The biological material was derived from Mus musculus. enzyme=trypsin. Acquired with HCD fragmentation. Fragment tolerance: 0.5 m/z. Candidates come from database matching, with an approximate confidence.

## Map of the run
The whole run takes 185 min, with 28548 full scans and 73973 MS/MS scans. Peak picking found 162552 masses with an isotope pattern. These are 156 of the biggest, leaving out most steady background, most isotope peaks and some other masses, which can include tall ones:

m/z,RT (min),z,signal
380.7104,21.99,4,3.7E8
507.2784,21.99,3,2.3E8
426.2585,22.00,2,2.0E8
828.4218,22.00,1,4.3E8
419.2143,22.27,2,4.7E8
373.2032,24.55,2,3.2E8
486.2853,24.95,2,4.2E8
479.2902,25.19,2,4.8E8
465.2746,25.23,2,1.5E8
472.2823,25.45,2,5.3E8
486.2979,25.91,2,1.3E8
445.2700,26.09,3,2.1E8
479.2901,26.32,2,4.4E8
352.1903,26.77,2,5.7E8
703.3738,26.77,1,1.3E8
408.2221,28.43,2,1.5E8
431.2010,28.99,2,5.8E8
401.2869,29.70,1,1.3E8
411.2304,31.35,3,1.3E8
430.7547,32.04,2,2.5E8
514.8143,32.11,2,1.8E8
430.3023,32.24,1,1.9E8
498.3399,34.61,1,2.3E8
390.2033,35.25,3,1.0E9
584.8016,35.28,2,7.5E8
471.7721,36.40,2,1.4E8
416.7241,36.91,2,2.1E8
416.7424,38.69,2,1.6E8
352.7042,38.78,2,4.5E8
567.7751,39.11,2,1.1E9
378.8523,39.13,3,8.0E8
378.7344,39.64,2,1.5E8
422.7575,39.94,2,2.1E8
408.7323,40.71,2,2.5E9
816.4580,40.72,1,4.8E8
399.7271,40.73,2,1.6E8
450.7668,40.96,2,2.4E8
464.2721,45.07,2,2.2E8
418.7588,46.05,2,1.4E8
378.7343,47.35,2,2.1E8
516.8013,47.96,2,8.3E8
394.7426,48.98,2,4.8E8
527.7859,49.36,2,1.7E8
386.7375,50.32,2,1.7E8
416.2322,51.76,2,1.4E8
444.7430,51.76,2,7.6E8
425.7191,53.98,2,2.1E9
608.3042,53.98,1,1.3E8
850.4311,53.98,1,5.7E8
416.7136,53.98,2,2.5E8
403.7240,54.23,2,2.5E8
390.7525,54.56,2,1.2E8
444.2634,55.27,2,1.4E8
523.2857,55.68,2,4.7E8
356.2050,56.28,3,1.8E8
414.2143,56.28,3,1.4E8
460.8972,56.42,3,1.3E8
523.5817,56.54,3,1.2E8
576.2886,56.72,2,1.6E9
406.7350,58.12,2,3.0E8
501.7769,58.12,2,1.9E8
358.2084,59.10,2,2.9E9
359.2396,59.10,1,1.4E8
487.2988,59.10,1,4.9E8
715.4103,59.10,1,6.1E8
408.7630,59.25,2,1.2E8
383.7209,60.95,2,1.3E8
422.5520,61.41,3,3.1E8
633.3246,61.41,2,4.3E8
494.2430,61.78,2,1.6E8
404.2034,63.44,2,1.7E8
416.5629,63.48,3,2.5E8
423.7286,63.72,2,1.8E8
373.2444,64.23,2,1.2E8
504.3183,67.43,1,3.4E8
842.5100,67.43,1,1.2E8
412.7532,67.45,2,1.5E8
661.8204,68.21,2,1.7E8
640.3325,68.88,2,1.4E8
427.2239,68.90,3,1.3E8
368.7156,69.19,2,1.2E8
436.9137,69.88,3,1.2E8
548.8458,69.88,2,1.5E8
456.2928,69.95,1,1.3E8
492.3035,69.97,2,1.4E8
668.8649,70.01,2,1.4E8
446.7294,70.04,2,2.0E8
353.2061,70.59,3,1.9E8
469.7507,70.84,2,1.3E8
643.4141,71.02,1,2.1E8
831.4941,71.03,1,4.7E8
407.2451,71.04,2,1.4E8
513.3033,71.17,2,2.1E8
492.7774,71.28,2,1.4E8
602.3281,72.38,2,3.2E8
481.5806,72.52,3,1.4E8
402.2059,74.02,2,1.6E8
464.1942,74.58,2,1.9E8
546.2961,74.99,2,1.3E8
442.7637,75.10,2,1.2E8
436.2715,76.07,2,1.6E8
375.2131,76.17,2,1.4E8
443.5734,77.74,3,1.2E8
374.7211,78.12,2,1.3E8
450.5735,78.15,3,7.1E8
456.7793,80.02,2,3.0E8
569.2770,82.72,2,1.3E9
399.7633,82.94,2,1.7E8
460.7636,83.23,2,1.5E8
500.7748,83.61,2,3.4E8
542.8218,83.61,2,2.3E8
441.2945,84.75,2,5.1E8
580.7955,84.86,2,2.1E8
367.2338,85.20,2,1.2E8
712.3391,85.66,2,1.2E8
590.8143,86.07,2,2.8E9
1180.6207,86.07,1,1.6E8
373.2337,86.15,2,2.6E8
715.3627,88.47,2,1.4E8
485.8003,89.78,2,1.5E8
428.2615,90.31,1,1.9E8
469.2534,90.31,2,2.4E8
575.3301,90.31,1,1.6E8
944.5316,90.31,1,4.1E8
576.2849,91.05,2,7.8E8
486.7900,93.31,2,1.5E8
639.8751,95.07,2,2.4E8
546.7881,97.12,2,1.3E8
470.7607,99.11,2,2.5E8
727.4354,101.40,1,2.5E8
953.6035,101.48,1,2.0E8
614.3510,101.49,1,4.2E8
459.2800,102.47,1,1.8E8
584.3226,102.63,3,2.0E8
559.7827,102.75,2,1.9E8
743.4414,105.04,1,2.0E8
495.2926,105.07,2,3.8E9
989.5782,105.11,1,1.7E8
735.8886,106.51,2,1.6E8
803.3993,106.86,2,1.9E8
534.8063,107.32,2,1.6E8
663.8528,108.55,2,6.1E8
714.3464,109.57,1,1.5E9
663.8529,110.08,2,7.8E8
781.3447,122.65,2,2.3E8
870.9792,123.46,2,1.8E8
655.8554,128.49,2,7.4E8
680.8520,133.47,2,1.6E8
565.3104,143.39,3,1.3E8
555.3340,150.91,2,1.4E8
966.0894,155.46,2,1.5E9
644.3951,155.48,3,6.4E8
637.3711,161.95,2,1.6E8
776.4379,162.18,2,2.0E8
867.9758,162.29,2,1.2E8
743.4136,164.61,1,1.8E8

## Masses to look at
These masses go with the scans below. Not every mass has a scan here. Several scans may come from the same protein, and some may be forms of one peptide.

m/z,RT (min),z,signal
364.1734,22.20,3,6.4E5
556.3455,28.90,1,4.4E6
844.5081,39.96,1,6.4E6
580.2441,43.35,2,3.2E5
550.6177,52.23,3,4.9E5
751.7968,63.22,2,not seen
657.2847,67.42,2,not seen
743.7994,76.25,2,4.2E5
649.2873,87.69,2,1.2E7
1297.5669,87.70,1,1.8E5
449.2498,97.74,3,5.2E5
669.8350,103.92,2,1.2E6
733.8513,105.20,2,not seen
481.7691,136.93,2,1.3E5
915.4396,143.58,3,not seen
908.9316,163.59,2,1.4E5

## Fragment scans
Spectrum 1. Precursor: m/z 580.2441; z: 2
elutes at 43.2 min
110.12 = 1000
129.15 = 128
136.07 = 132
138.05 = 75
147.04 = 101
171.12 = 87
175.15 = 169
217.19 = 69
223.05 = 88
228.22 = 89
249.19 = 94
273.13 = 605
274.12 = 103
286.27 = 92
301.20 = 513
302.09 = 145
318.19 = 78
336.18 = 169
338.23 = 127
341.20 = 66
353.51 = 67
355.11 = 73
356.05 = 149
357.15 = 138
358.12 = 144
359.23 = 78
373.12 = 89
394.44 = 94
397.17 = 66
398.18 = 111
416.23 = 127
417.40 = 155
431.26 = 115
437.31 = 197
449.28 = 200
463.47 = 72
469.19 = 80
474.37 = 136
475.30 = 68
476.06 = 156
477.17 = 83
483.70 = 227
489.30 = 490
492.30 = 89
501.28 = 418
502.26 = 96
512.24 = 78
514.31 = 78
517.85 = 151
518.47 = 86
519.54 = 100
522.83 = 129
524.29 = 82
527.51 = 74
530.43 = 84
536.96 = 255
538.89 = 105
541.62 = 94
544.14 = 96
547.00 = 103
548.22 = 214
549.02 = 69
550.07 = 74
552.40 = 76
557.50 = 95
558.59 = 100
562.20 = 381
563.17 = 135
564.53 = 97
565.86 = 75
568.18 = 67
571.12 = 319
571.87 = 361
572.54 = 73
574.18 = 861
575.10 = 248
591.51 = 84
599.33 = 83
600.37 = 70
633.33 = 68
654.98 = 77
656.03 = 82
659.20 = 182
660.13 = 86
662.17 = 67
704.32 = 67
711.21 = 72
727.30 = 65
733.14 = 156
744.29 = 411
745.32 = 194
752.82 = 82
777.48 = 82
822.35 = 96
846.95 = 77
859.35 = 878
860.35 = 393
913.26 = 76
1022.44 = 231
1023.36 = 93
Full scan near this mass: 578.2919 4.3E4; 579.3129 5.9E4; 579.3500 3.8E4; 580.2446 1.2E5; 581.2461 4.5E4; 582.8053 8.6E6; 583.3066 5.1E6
Fragment annotation: immonium Y = 136.07 | y1 = 175.15 | a2 = 273.13 | b2 = 301.20 | y2 = 338.23 | b3-18 = 398.18 | b3 = 416.23 | y3 = 501.28 | y3 13C = 502.26 | b4 = 544.14 | p-18^2 = 571.12 | b5 = 659.20 | b5 13C = 660.13 | y5-17 = 727.30 | y5 = 744.29 | y5 13C = 745.32 | b6 = 822.35 | y6 = 859.35 | y6 13C = 860.35 | y7 = 1022.44 | y7 13C = 1023.36
What it could be:
* HYDQDYYR - 0.99

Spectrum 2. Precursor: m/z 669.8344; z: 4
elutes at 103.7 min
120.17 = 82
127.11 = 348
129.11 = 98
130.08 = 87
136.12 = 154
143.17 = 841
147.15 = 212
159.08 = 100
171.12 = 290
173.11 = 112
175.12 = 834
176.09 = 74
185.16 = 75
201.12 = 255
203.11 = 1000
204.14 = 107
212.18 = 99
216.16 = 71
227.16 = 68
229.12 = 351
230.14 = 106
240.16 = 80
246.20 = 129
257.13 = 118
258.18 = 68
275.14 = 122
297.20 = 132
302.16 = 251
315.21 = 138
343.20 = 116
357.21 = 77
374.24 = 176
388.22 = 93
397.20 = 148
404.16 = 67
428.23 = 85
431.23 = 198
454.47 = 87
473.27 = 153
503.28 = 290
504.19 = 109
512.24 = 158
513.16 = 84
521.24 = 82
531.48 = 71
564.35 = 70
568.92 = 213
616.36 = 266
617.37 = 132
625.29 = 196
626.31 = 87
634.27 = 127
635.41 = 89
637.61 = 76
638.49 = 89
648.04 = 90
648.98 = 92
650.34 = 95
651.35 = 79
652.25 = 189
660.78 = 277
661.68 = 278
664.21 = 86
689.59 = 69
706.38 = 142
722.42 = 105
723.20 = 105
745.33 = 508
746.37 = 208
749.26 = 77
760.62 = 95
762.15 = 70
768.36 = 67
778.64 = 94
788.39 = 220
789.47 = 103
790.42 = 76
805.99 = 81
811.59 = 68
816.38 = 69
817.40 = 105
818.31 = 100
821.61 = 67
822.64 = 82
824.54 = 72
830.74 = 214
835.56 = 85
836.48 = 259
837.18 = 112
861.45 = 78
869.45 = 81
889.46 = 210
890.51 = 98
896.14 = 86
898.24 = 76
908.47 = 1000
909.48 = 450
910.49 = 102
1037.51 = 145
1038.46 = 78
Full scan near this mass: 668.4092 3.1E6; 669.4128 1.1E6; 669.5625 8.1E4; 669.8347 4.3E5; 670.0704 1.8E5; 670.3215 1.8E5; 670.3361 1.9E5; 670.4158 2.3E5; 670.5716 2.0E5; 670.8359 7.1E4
Fragment annotation: y1 = 175.12 | y4-18 = 521.24 | y5 = 652.25 | b6 or b12^2 = 706.38 | b8 = 908.47 | b9 = 1037.51
What it could be:
* FSKVEDMAELTC(+57.02)LNEASVLHNLR - 0.20
* MAAAAALSGAGAPPAGGGAGGGGSPPGGWAVAR via the M+1 peak - 0.15
* anything else - 0.65
Another sequence also explains some of the peaks.

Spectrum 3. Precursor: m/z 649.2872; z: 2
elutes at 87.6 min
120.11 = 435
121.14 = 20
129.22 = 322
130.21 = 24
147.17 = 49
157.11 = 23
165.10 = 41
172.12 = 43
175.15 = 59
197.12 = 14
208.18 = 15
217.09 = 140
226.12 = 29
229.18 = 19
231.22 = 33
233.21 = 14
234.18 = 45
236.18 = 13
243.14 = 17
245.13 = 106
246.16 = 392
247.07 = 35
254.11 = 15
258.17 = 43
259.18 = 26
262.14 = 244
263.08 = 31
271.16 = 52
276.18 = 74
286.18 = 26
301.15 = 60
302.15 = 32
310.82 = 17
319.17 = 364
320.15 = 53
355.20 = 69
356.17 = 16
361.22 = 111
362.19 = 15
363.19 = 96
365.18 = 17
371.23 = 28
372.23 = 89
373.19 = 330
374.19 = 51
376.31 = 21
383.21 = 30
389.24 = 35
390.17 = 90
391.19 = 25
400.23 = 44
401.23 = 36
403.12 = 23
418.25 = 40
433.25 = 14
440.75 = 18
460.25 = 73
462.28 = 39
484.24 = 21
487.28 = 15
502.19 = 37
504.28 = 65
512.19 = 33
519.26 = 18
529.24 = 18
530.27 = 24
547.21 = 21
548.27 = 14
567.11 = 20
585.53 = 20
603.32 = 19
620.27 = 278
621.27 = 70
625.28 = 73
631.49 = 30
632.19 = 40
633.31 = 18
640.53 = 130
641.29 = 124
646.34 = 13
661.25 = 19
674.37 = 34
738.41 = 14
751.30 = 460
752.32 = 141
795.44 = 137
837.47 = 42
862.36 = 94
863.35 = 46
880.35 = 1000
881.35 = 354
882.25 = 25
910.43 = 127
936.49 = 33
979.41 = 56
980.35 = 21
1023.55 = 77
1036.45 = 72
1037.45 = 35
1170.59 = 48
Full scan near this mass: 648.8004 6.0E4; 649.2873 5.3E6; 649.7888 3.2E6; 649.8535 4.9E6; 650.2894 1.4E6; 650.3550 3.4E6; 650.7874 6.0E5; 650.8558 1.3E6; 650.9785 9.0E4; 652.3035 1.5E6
Fragment annotation: y1-18 = 157.11 | y1 = 175.15 | a2 = 234.18 | b2-17 = 245.13 | y2 = 246.16 | b2 = 262.14 | b3-18 = 301.15 | b3 = 319.17 | y3 = 361.22 | y3 13C = 362.19 | a4 = 390.17 | b4-18 = 400.23 | b4 = 418.25 | y4 = 460.25 | b5-18 = 529.24 | b5-17 = 530.27 | b5 = 547.21 | y5 = 620.27 | y5 13C = 621.27 | p-18^2 = 640.53 | y6 = 751.30 | y6 13C = 752.32 | y7-18 = 862.36 | y7 = 880.35 | y7 13C = 881.35 | y8 = 979.41 | y8 13C = 980.35 | y9 = 1036.45 | y9 13C = 1037.45
What it could be:
* FNGVEMC(+57.02)VDAR - 0.99

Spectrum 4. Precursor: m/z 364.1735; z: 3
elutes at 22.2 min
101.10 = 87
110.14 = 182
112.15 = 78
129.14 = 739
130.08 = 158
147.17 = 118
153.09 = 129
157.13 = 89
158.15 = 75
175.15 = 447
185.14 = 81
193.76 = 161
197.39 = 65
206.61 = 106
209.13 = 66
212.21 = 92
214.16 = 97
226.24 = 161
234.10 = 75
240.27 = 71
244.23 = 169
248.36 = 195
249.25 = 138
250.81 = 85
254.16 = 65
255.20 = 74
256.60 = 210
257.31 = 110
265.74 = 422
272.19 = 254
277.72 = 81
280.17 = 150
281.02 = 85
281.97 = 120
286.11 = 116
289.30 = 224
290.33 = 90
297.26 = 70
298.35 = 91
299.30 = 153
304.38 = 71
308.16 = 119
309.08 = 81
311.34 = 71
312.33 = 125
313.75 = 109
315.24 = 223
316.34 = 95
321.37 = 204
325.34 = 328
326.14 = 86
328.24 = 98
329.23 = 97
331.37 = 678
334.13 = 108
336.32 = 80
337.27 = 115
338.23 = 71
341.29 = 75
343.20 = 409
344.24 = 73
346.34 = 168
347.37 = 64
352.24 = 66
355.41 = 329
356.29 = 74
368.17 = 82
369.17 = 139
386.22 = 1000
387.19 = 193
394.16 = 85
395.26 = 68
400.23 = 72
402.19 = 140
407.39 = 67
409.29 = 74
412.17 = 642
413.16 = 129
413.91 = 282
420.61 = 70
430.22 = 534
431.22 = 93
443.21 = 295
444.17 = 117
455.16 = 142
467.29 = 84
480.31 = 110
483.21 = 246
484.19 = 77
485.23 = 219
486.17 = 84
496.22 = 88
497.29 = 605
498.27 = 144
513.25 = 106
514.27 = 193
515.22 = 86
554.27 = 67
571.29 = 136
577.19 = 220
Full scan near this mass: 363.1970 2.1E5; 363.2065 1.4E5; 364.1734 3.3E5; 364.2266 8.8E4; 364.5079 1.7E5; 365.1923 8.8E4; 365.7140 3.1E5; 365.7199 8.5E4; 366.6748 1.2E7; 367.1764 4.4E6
Fragment annotation: a1 = 129.14 | y1-18 = 157.13 | y1 = 175.15 | b2 = 214.16 | y2-17 = 272.19 | b5^2 or y2 = 289.30 | a3 = 315.24 | y5^2 = 331.37 | b3 = 343.20 | y3 = 386.22 | y3 13C = 387.19 | b4 = 430.22 | b4 13C = 431.22 | y4 = 514.27 | y4 13C = 515.22 | b5 = 577.19
What it could be:
* RGESM(+15.99)QPNR - 0.99

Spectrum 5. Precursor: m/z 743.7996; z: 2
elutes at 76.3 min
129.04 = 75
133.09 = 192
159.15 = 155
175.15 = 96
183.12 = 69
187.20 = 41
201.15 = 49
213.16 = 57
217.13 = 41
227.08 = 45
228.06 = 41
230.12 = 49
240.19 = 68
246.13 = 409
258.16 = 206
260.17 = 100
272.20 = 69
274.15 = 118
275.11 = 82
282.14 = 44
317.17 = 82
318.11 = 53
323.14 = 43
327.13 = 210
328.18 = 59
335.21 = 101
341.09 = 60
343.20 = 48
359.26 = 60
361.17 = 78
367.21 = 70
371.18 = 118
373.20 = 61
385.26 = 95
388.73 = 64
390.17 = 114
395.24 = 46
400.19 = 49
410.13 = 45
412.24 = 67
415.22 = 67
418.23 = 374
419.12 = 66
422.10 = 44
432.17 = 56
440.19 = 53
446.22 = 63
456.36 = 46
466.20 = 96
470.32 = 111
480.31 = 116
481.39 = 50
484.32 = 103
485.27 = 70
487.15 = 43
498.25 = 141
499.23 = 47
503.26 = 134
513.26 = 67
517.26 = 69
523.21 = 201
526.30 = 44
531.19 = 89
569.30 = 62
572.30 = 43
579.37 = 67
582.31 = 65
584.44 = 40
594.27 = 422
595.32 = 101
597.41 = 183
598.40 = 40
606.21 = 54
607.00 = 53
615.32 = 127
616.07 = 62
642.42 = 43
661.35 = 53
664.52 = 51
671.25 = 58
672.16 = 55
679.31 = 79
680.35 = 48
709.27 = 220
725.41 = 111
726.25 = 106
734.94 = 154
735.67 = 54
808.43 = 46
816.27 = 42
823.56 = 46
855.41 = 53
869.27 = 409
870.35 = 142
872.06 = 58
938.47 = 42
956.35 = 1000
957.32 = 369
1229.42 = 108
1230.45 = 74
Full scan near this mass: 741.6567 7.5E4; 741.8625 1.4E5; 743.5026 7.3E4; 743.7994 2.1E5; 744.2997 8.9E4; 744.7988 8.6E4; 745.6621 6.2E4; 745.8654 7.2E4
Fragment annotation: b2 = 159.15 | y1 = 175.15 | a3 = 230.12 | b3-18 = 240.19 | b3 = 258.16 | y2-18 = 317.17 | y2 = 335.21 | a4 = 390.17 | b4-18 = 400.19 | b4 = 418.23 | b4 13C = 419.12 | y3 = 466.20 | a5 = 503.26 | b5-18 = 513.26 | y4 = 523.21 | b5 = 531.19 | y5 = 594.27 | y5 13C = 595.32 | y10^2 = 615.32 | y6 = 709.27 | p-18^2 = 734.94 | y7 = 869.27 | y7 13C = 870.35 | y8 = 956.35 | y8 13C = 957.32 | y10 = 1229.42 | y10 13C = 1230.45
What it could be:
* TGVC(+57.02)ISC(+57.02)DAGMC(+57.02)R - 0.99

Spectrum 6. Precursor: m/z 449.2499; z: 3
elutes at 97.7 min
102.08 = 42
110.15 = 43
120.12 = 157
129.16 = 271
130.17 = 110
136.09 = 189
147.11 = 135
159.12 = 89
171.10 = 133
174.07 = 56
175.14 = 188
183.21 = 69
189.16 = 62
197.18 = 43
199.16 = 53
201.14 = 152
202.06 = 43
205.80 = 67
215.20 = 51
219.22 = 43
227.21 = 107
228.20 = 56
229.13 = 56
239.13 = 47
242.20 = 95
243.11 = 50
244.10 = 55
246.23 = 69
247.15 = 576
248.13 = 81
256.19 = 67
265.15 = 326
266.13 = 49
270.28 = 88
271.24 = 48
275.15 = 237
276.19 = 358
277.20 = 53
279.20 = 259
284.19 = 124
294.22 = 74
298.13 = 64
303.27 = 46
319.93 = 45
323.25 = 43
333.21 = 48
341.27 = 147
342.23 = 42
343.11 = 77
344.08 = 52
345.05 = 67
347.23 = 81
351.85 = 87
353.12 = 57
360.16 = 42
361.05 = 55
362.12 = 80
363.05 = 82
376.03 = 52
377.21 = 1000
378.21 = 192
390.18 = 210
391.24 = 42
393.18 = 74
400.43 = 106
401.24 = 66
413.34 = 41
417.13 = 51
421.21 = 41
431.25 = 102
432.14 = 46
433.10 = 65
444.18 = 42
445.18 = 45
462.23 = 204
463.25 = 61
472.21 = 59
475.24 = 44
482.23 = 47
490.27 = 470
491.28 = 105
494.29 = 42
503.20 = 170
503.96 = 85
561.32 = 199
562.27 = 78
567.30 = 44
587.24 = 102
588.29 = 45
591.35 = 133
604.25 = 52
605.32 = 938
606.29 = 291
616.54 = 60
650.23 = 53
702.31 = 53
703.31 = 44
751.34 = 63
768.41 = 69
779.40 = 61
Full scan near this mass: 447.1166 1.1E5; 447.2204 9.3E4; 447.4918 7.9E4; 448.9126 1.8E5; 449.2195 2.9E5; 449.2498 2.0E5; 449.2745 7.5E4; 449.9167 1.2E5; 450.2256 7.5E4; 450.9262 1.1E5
Fragment annotation: y1-18 = 129.16 | y1 = 147.11 | b2 = 171.10 | a3 or y2-18 = 242.20 | b3 = 270.28 | b6^2 = 279.20 | b4 = 341.27 | y3 = 347.23 | y4-17 = 431.25 | y9^2 = 503.20 | b12-18^2 = 591.35
What it could be:
* AVVAESLNNTSIK - 0.90

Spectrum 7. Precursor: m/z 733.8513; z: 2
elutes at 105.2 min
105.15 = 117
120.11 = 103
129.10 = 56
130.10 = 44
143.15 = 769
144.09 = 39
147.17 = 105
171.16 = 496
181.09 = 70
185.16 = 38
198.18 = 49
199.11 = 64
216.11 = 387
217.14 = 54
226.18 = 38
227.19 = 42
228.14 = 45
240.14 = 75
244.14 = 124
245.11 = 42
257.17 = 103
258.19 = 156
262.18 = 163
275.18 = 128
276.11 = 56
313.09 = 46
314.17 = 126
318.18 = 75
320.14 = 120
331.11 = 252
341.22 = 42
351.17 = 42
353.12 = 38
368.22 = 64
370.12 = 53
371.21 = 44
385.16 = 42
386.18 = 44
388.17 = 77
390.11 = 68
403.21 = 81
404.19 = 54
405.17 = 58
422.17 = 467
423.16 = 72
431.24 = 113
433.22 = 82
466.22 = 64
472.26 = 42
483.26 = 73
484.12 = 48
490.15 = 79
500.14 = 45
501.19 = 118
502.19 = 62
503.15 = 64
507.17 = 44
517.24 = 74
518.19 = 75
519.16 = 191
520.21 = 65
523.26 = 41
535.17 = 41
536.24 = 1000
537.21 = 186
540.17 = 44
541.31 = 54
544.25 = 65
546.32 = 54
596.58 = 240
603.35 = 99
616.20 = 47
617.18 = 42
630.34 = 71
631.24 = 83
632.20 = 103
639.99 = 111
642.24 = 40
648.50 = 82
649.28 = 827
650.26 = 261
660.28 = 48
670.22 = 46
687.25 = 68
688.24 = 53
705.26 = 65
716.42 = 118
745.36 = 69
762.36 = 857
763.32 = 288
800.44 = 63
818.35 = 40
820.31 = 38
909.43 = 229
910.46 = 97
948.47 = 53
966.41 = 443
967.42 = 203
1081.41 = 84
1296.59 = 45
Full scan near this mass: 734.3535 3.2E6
Fragment annotation: immonium F = 120.11 | y1-18 = 129.10 | a2 = 143.15 | y1 = 147.17 | b2 = 171.16 | b3-18 = 240.14 | y2-18 = 244.14 | b3 = 258.19 | y2 = 262.18 | b4-18 = 368.22 | b4 = 386.18 | y3-17 = 405.17 | y3 = 422.17 | y3 13C = 423.16 | b5-18 = 483.26 | b5 = 501.19 | y4-18 = 518.19 | y4-17 = 519.16 | y4-17 13C = 520.21 | y4 = 536.24 | y4 13C = 537.21 | b6-18 = 540.17 | y5-18 = 631.24 | y5-17 = 632.20 | y11-18^2 = 639.99 | y5 = 649.28 | y5 13C = 650.26 | b7-18 = 687.25 | y6-17 = 745.36 | y6 = 762.36 | y6 13C = 763.32 | b8-18 = 800.44 | b8 = 818.35 | y7 = 909.43 | y7 13C = 910.46 | y8-18 = 948.47 | y8 = 966.41 | y8 13C = 967.42 | y9 = 1081.41 | y11 = 1296.59
What it could be:
* GLSQDGFLLNC(+57.02)DK - 0.99

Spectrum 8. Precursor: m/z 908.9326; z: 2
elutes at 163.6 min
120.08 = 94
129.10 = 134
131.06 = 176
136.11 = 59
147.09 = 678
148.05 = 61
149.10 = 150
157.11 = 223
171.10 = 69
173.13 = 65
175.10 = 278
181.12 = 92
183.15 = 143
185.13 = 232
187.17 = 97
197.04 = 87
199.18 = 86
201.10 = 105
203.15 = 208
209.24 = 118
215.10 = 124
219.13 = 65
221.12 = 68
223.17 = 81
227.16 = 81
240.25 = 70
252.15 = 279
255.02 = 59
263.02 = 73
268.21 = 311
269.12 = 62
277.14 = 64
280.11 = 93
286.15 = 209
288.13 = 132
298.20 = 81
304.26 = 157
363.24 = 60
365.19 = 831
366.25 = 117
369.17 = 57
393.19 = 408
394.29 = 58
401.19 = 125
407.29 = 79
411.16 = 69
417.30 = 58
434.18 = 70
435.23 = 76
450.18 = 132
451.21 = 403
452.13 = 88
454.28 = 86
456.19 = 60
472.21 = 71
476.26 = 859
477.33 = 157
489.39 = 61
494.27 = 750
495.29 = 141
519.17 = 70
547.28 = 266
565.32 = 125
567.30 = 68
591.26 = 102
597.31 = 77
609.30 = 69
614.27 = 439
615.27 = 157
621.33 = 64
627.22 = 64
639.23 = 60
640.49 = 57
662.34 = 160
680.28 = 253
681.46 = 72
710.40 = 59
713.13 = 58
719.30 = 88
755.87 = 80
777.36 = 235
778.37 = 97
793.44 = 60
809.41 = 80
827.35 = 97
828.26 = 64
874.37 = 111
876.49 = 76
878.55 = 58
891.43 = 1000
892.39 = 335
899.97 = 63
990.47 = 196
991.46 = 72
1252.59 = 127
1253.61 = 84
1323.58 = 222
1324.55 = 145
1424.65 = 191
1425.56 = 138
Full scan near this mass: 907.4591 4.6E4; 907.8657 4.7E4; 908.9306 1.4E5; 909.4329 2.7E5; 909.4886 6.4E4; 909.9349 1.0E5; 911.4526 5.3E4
Fragment annotation: immonium F = 120.08 | immonium Y = 136.11 | y1-18 = 157.11 | y1 = 175.10 | a2 = 181.12 | a3 = 252.15 | b3-17 = 263.02 | b3 = 280.11 | y2-18 = 286.15 | y2 = 304.26 | a4 = 365.19 | b4 = 393.19 | b4 13C = 394.29 | y3-17 = 434.18 | y3 = 451.21 | y3 13C = 452.13 | b5-18 = 476.26 | b5-18 13C = 477.33 | b5 = 494.27 | b5 13C = 495.29 | b6-18 = 547.28 | b6 = 565.32 | y4-17 = 597.31 | y4 = 614.27 | y4 13C = 615.27 | b7-18 or y10^2 = 662.34 | b7 = 680.28 | b7 13C = 681.46 | y5 = 777.36 | y5 13C = 778.37 | b8-18 = 809.41 | b8 = 827.35 | b8 13C = 828.26 | y6-17 = 874.37 | y6 = 891.43 | y6 13C = 892.39 | p-18^2 = 899.97 | y7 = 990.47 | y7 13C = 991.46 | y9 = 1252.59 | y9 13C = 1253.61 | y10 = 1323.58 | y10 13C = 1324.55 | y11 = 1424.65 | y11 13C = 1425.56
What it could be:
* (-17.03)-QPALTADFVNYYFER - 0.99

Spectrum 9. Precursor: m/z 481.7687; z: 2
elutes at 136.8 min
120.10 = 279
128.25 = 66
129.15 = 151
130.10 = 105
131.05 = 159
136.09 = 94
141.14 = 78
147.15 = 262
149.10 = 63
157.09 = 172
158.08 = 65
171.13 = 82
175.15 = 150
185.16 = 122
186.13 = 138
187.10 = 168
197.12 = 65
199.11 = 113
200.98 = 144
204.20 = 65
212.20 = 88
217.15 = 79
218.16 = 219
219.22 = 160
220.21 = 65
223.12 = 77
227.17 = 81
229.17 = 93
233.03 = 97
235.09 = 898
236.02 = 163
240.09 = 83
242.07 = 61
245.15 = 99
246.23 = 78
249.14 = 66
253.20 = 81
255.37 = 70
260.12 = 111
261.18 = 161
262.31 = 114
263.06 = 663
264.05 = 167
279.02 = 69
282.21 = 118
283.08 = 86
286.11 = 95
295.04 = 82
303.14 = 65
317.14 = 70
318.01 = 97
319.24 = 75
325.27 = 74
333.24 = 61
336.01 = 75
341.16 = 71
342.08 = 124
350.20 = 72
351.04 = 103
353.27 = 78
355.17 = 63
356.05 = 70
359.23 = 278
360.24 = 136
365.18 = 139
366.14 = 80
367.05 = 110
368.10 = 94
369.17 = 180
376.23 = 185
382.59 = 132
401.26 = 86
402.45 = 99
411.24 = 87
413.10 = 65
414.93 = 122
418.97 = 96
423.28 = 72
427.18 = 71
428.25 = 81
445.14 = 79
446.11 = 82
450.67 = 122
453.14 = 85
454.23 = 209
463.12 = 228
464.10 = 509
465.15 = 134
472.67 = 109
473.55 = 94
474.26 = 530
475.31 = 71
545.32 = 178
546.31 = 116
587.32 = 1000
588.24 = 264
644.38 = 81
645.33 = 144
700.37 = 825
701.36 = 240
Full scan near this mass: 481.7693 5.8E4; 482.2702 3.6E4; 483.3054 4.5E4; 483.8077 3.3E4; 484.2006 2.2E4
Fragment annotation: immonium F = 120.10 | y1-18 = 157.09 | y1 = 175.15 | a2 = 235.09 | b2-18 = 245.15 | b2 = 263.06 | y3-18 = 341.16 | y3 = 359.23 | b3 = 376.23 | p-18^2 = 472.67 | y4 = 474.26 | y4 13C = 475.31 | y5 = 587.32 | y5 13C = 588.24 | y6 = 700.37 | y6 13C = 701.36
What it could be:
* DFLLDIAR - 0.90

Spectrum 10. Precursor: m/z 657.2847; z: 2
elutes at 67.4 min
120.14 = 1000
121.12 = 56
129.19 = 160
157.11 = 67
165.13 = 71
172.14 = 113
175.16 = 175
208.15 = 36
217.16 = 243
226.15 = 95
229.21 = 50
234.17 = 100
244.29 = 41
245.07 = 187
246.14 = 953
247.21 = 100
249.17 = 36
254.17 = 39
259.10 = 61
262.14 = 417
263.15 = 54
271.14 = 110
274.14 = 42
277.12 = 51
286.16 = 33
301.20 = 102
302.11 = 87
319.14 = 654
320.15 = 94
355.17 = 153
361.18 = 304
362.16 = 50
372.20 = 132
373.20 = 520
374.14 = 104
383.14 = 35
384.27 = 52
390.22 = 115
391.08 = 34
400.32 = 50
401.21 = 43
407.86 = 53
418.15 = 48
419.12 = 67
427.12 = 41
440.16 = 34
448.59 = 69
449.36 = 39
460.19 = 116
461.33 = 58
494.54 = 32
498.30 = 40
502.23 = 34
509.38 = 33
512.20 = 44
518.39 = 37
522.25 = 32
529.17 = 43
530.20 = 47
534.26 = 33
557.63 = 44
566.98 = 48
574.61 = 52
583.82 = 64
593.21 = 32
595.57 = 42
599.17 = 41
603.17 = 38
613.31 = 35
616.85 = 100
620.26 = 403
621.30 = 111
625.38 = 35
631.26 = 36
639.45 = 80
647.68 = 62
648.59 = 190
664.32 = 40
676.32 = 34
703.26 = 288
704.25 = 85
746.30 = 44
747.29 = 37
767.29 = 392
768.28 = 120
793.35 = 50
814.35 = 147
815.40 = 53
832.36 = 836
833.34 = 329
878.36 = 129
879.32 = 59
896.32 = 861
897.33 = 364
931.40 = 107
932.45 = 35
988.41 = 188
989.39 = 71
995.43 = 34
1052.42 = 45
Against scan 3, this peptide measures about 16.00 Da heavier. The peaks in common include that scan's b2, b3, b4, y1, y2, y3, y4 and y5. Moved by the same mass: that scan's y6 to 767.29, y7 to 896.32, y8 to 995.43, y9 to 1052.42.
Fragment annotation: y1-18 = 157.11 | y1 = 175.16 | y2-17 = 229.21 | a2 = 234.17 | b2-17 = 245.07 | y2 = 246.14 | b2 = 262.14 | b3-18 = 301.20 | b3 = 319.14 | y3 = 361.18 | y3 13C = 362.16 | a4 = 390.22 | b4 = 418.15 | y4 = 460.19 | b5-18 = 529.17 | b5-17 = 530.20 | y5 = 620.26 | y5 13C = 621.30 | p-18^2 = 648.59 | b6-18 = 676.32 | y6 = 767.29 | y6 13C = 768.28 | y7-18 = 878.36 | y7 = 896.32 | y7 13C = 897.33 | y8 = 995.43 | y9 = 1052.42
What it could be:
* FNGVEM(+15.99)C(+57.02)VDAR - 0.99

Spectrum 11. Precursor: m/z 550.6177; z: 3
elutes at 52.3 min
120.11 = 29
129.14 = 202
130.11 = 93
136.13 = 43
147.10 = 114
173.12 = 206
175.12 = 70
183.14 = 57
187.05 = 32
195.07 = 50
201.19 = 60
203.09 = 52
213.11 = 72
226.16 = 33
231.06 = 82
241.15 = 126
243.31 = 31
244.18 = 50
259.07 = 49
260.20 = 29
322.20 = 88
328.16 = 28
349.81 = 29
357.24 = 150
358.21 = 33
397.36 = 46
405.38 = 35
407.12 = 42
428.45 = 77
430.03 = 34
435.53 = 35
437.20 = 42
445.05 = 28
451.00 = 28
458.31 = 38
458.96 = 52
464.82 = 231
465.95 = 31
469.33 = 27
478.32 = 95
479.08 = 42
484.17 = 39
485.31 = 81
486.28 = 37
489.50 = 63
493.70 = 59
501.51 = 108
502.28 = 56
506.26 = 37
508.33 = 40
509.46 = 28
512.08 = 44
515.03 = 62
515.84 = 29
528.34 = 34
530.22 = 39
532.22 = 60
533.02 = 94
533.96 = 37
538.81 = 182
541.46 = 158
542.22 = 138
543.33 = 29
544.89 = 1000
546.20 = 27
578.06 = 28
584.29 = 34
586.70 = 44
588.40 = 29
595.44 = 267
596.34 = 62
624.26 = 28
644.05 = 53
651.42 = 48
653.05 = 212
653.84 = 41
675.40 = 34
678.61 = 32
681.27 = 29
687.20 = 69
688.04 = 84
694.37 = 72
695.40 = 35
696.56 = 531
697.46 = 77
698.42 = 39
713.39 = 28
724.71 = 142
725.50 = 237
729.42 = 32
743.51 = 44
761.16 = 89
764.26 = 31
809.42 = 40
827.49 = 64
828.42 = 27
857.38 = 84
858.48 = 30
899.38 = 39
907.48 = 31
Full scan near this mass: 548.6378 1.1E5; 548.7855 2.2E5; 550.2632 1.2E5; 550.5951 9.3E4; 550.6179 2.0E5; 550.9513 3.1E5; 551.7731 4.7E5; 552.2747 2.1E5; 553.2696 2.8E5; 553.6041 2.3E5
Fragment annotation: immonium F = 120.11 | y1-18 = 129.14 | y1 = 147.10 | a2 or b4^2 = 231.06 | b2-18 = 241.15 | b2 = 259.07 | y3 = 357.24 | y3 13C = 358.21 | y12^3 = 464.82 | y8^2 = 478.32 | y4 = 485.31 | p-18^3 = 544.89 | y10^2 = 595.44 | y11^2 = 653.05 | y12^2 = 696.56 | y13^2 = 761.16 | y7 = 827.49 | y7 13C = 828.42
What it could be:
* EESDSFKENVKPIK - 0.99

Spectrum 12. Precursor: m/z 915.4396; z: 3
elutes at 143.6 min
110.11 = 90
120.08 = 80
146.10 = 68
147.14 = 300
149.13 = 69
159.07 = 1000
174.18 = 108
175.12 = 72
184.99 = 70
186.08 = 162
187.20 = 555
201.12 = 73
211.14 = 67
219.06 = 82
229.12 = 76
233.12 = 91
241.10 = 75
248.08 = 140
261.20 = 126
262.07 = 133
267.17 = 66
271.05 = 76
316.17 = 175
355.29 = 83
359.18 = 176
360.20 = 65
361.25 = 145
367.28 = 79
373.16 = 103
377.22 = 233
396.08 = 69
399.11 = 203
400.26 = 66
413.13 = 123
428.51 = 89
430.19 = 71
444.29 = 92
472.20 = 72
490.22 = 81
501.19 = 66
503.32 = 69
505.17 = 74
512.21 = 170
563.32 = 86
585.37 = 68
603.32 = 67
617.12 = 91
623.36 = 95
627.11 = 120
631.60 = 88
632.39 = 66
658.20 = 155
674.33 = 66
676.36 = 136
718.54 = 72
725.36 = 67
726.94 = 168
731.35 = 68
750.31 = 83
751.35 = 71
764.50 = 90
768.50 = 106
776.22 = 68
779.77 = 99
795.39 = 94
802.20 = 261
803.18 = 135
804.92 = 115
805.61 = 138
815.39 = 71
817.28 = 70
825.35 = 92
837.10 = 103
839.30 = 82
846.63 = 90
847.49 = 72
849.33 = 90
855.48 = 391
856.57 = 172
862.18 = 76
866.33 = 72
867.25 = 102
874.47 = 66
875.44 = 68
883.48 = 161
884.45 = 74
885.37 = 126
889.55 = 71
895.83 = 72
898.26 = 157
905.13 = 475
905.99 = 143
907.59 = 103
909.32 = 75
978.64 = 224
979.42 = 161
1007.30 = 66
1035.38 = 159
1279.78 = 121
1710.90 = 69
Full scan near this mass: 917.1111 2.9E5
Fragment annotation: immonium H = 110.11 | immonium F = 120.08 | y1 = 147.14 | a2 = 159.07 | b2 = 187.20 | y2 = 262.07 | b3 = 316.17 | b4-18 = 355.29 | b4 = 373.16 | y3 = 399.11 | y3 13C = 400.26 | y4 = 512.21 | b5 = 563.32 | y5 = 627.11 | y11^2 or b6-18 = 658.20 | b6 = 676.36 | y12^2 = 726.94 | y13^2 = 776.22 | b14^2 = 779.77 | y14^2 = 804.92 | y15-18^2 = 846.63 | y15^2 = 855.48 | y7 = 885.37 | y16^2 = 905.13 | y17^2 = 978.64 | y18^2 or b9 = 1035.38 | y22^2 = 1279.78
What it could be:
* SVEGW(+3.99)ILFVTGVHEEATEEDIHDK - 0.80
* anything else - 0.20

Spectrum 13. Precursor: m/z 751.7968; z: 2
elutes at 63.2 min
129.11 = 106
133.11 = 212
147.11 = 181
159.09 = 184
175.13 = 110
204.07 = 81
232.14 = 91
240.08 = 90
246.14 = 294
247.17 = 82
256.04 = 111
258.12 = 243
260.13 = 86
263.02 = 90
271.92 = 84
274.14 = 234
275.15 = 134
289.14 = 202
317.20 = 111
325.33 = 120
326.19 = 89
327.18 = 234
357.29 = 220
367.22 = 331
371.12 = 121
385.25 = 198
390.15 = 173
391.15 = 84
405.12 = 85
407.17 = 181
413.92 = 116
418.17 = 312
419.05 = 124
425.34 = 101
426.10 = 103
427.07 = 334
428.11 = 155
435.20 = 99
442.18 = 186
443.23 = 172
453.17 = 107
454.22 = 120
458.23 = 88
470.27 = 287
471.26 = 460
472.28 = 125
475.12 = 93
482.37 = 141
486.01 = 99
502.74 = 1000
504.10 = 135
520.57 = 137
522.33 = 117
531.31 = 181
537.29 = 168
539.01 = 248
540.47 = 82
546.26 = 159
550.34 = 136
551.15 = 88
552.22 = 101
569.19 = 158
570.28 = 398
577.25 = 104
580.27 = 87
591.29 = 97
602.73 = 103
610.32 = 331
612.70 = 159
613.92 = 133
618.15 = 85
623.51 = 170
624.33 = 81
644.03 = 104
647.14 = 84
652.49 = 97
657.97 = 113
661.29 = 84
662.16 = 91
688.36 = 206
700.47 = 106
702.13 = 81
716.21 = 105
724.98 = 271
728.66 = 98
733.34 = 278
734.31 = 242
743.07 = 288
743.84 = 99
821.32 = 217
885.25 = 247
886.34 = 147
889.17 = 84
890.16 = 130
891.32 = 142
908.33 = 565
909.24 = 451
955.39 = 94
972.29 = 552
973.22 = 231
Compared with scan 5, this peptide measures about 15.99 Da heavier. Shared peaks include scan 5's b2, b3, b4, b5 and y1. Shifted by that mass: that scan's y5 to 610.32, y7 to 885.25, y8 to 972.29.
Fragment annotation: b2 = 159.09 | y1 = 175.13 | b3-18 = 240.08 | b3 = 258.12 | a4 = 390.15 | b4 = 418.17 | b4 13C = 419.05 | b5 = 531.31 | y5 = 610.32 | y7 = 885.25 | y7 13C = 886.34 | y8 = 972.29 | y8 13C = 973.22
What it could be:
* TGVC(+57.02)ISC(+57.02)DAGM(+15.99)C(+57.02)R - 0.99

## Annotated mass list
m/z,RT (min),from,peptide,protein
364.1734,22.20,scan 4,RGESM(+15.99)QPNR,-
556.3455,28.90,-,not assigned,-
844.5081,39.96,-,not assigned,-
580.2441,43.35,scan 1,HYDQDYYR,-
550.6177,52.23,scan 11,EESDSFKENVKPIK,-
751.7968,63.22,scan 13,TGVC(+57.02)ISC(+57.02)DAGM(+15.99)C(+57.02)R,Phf14
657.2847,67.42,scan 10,FNGVEM(+15.99)C(+57.02)VDAR,-
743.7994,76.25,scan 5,TGVC(+57.02)ISC(+57.02)DAGMC(+57.02)R,Phf14
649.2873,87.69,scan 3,FNGVEMC(+57.02)VDAR,-
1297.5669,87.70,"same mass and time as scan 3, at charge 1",FNGVEMC(+57.02)VDAR,-
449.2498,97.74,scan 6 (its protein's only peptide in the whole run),AVVAESLNNTSIK,Rfc1 (rests on one peptide)
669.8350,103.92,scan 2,FSKVEDMAELTC(+57.02)LNEASVLHNLR (only a guess),-
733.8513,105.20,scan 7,GLSQDGFLLNC(+57.02)DK,-
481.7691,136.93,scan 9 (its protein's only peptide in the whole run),DFLLDIAR,Taf9b (or a close relative) (rests on one peptide)
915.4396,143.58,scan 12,SVEGW(+3.99)ILFVTGVHEEATEEDIHDK (uncertain),"Rbm8a, if the peptide is right"
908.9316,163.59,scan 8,(-17.03)-QPALTADFVNYYFER,Phf14

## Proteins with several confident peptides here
- Scans 5, 8 and 13: 2 peptides of PHD finger protein 14 (Phf14, Q9D4H9). These scans cover residues 445-457 and 605-619 of its 941 residues.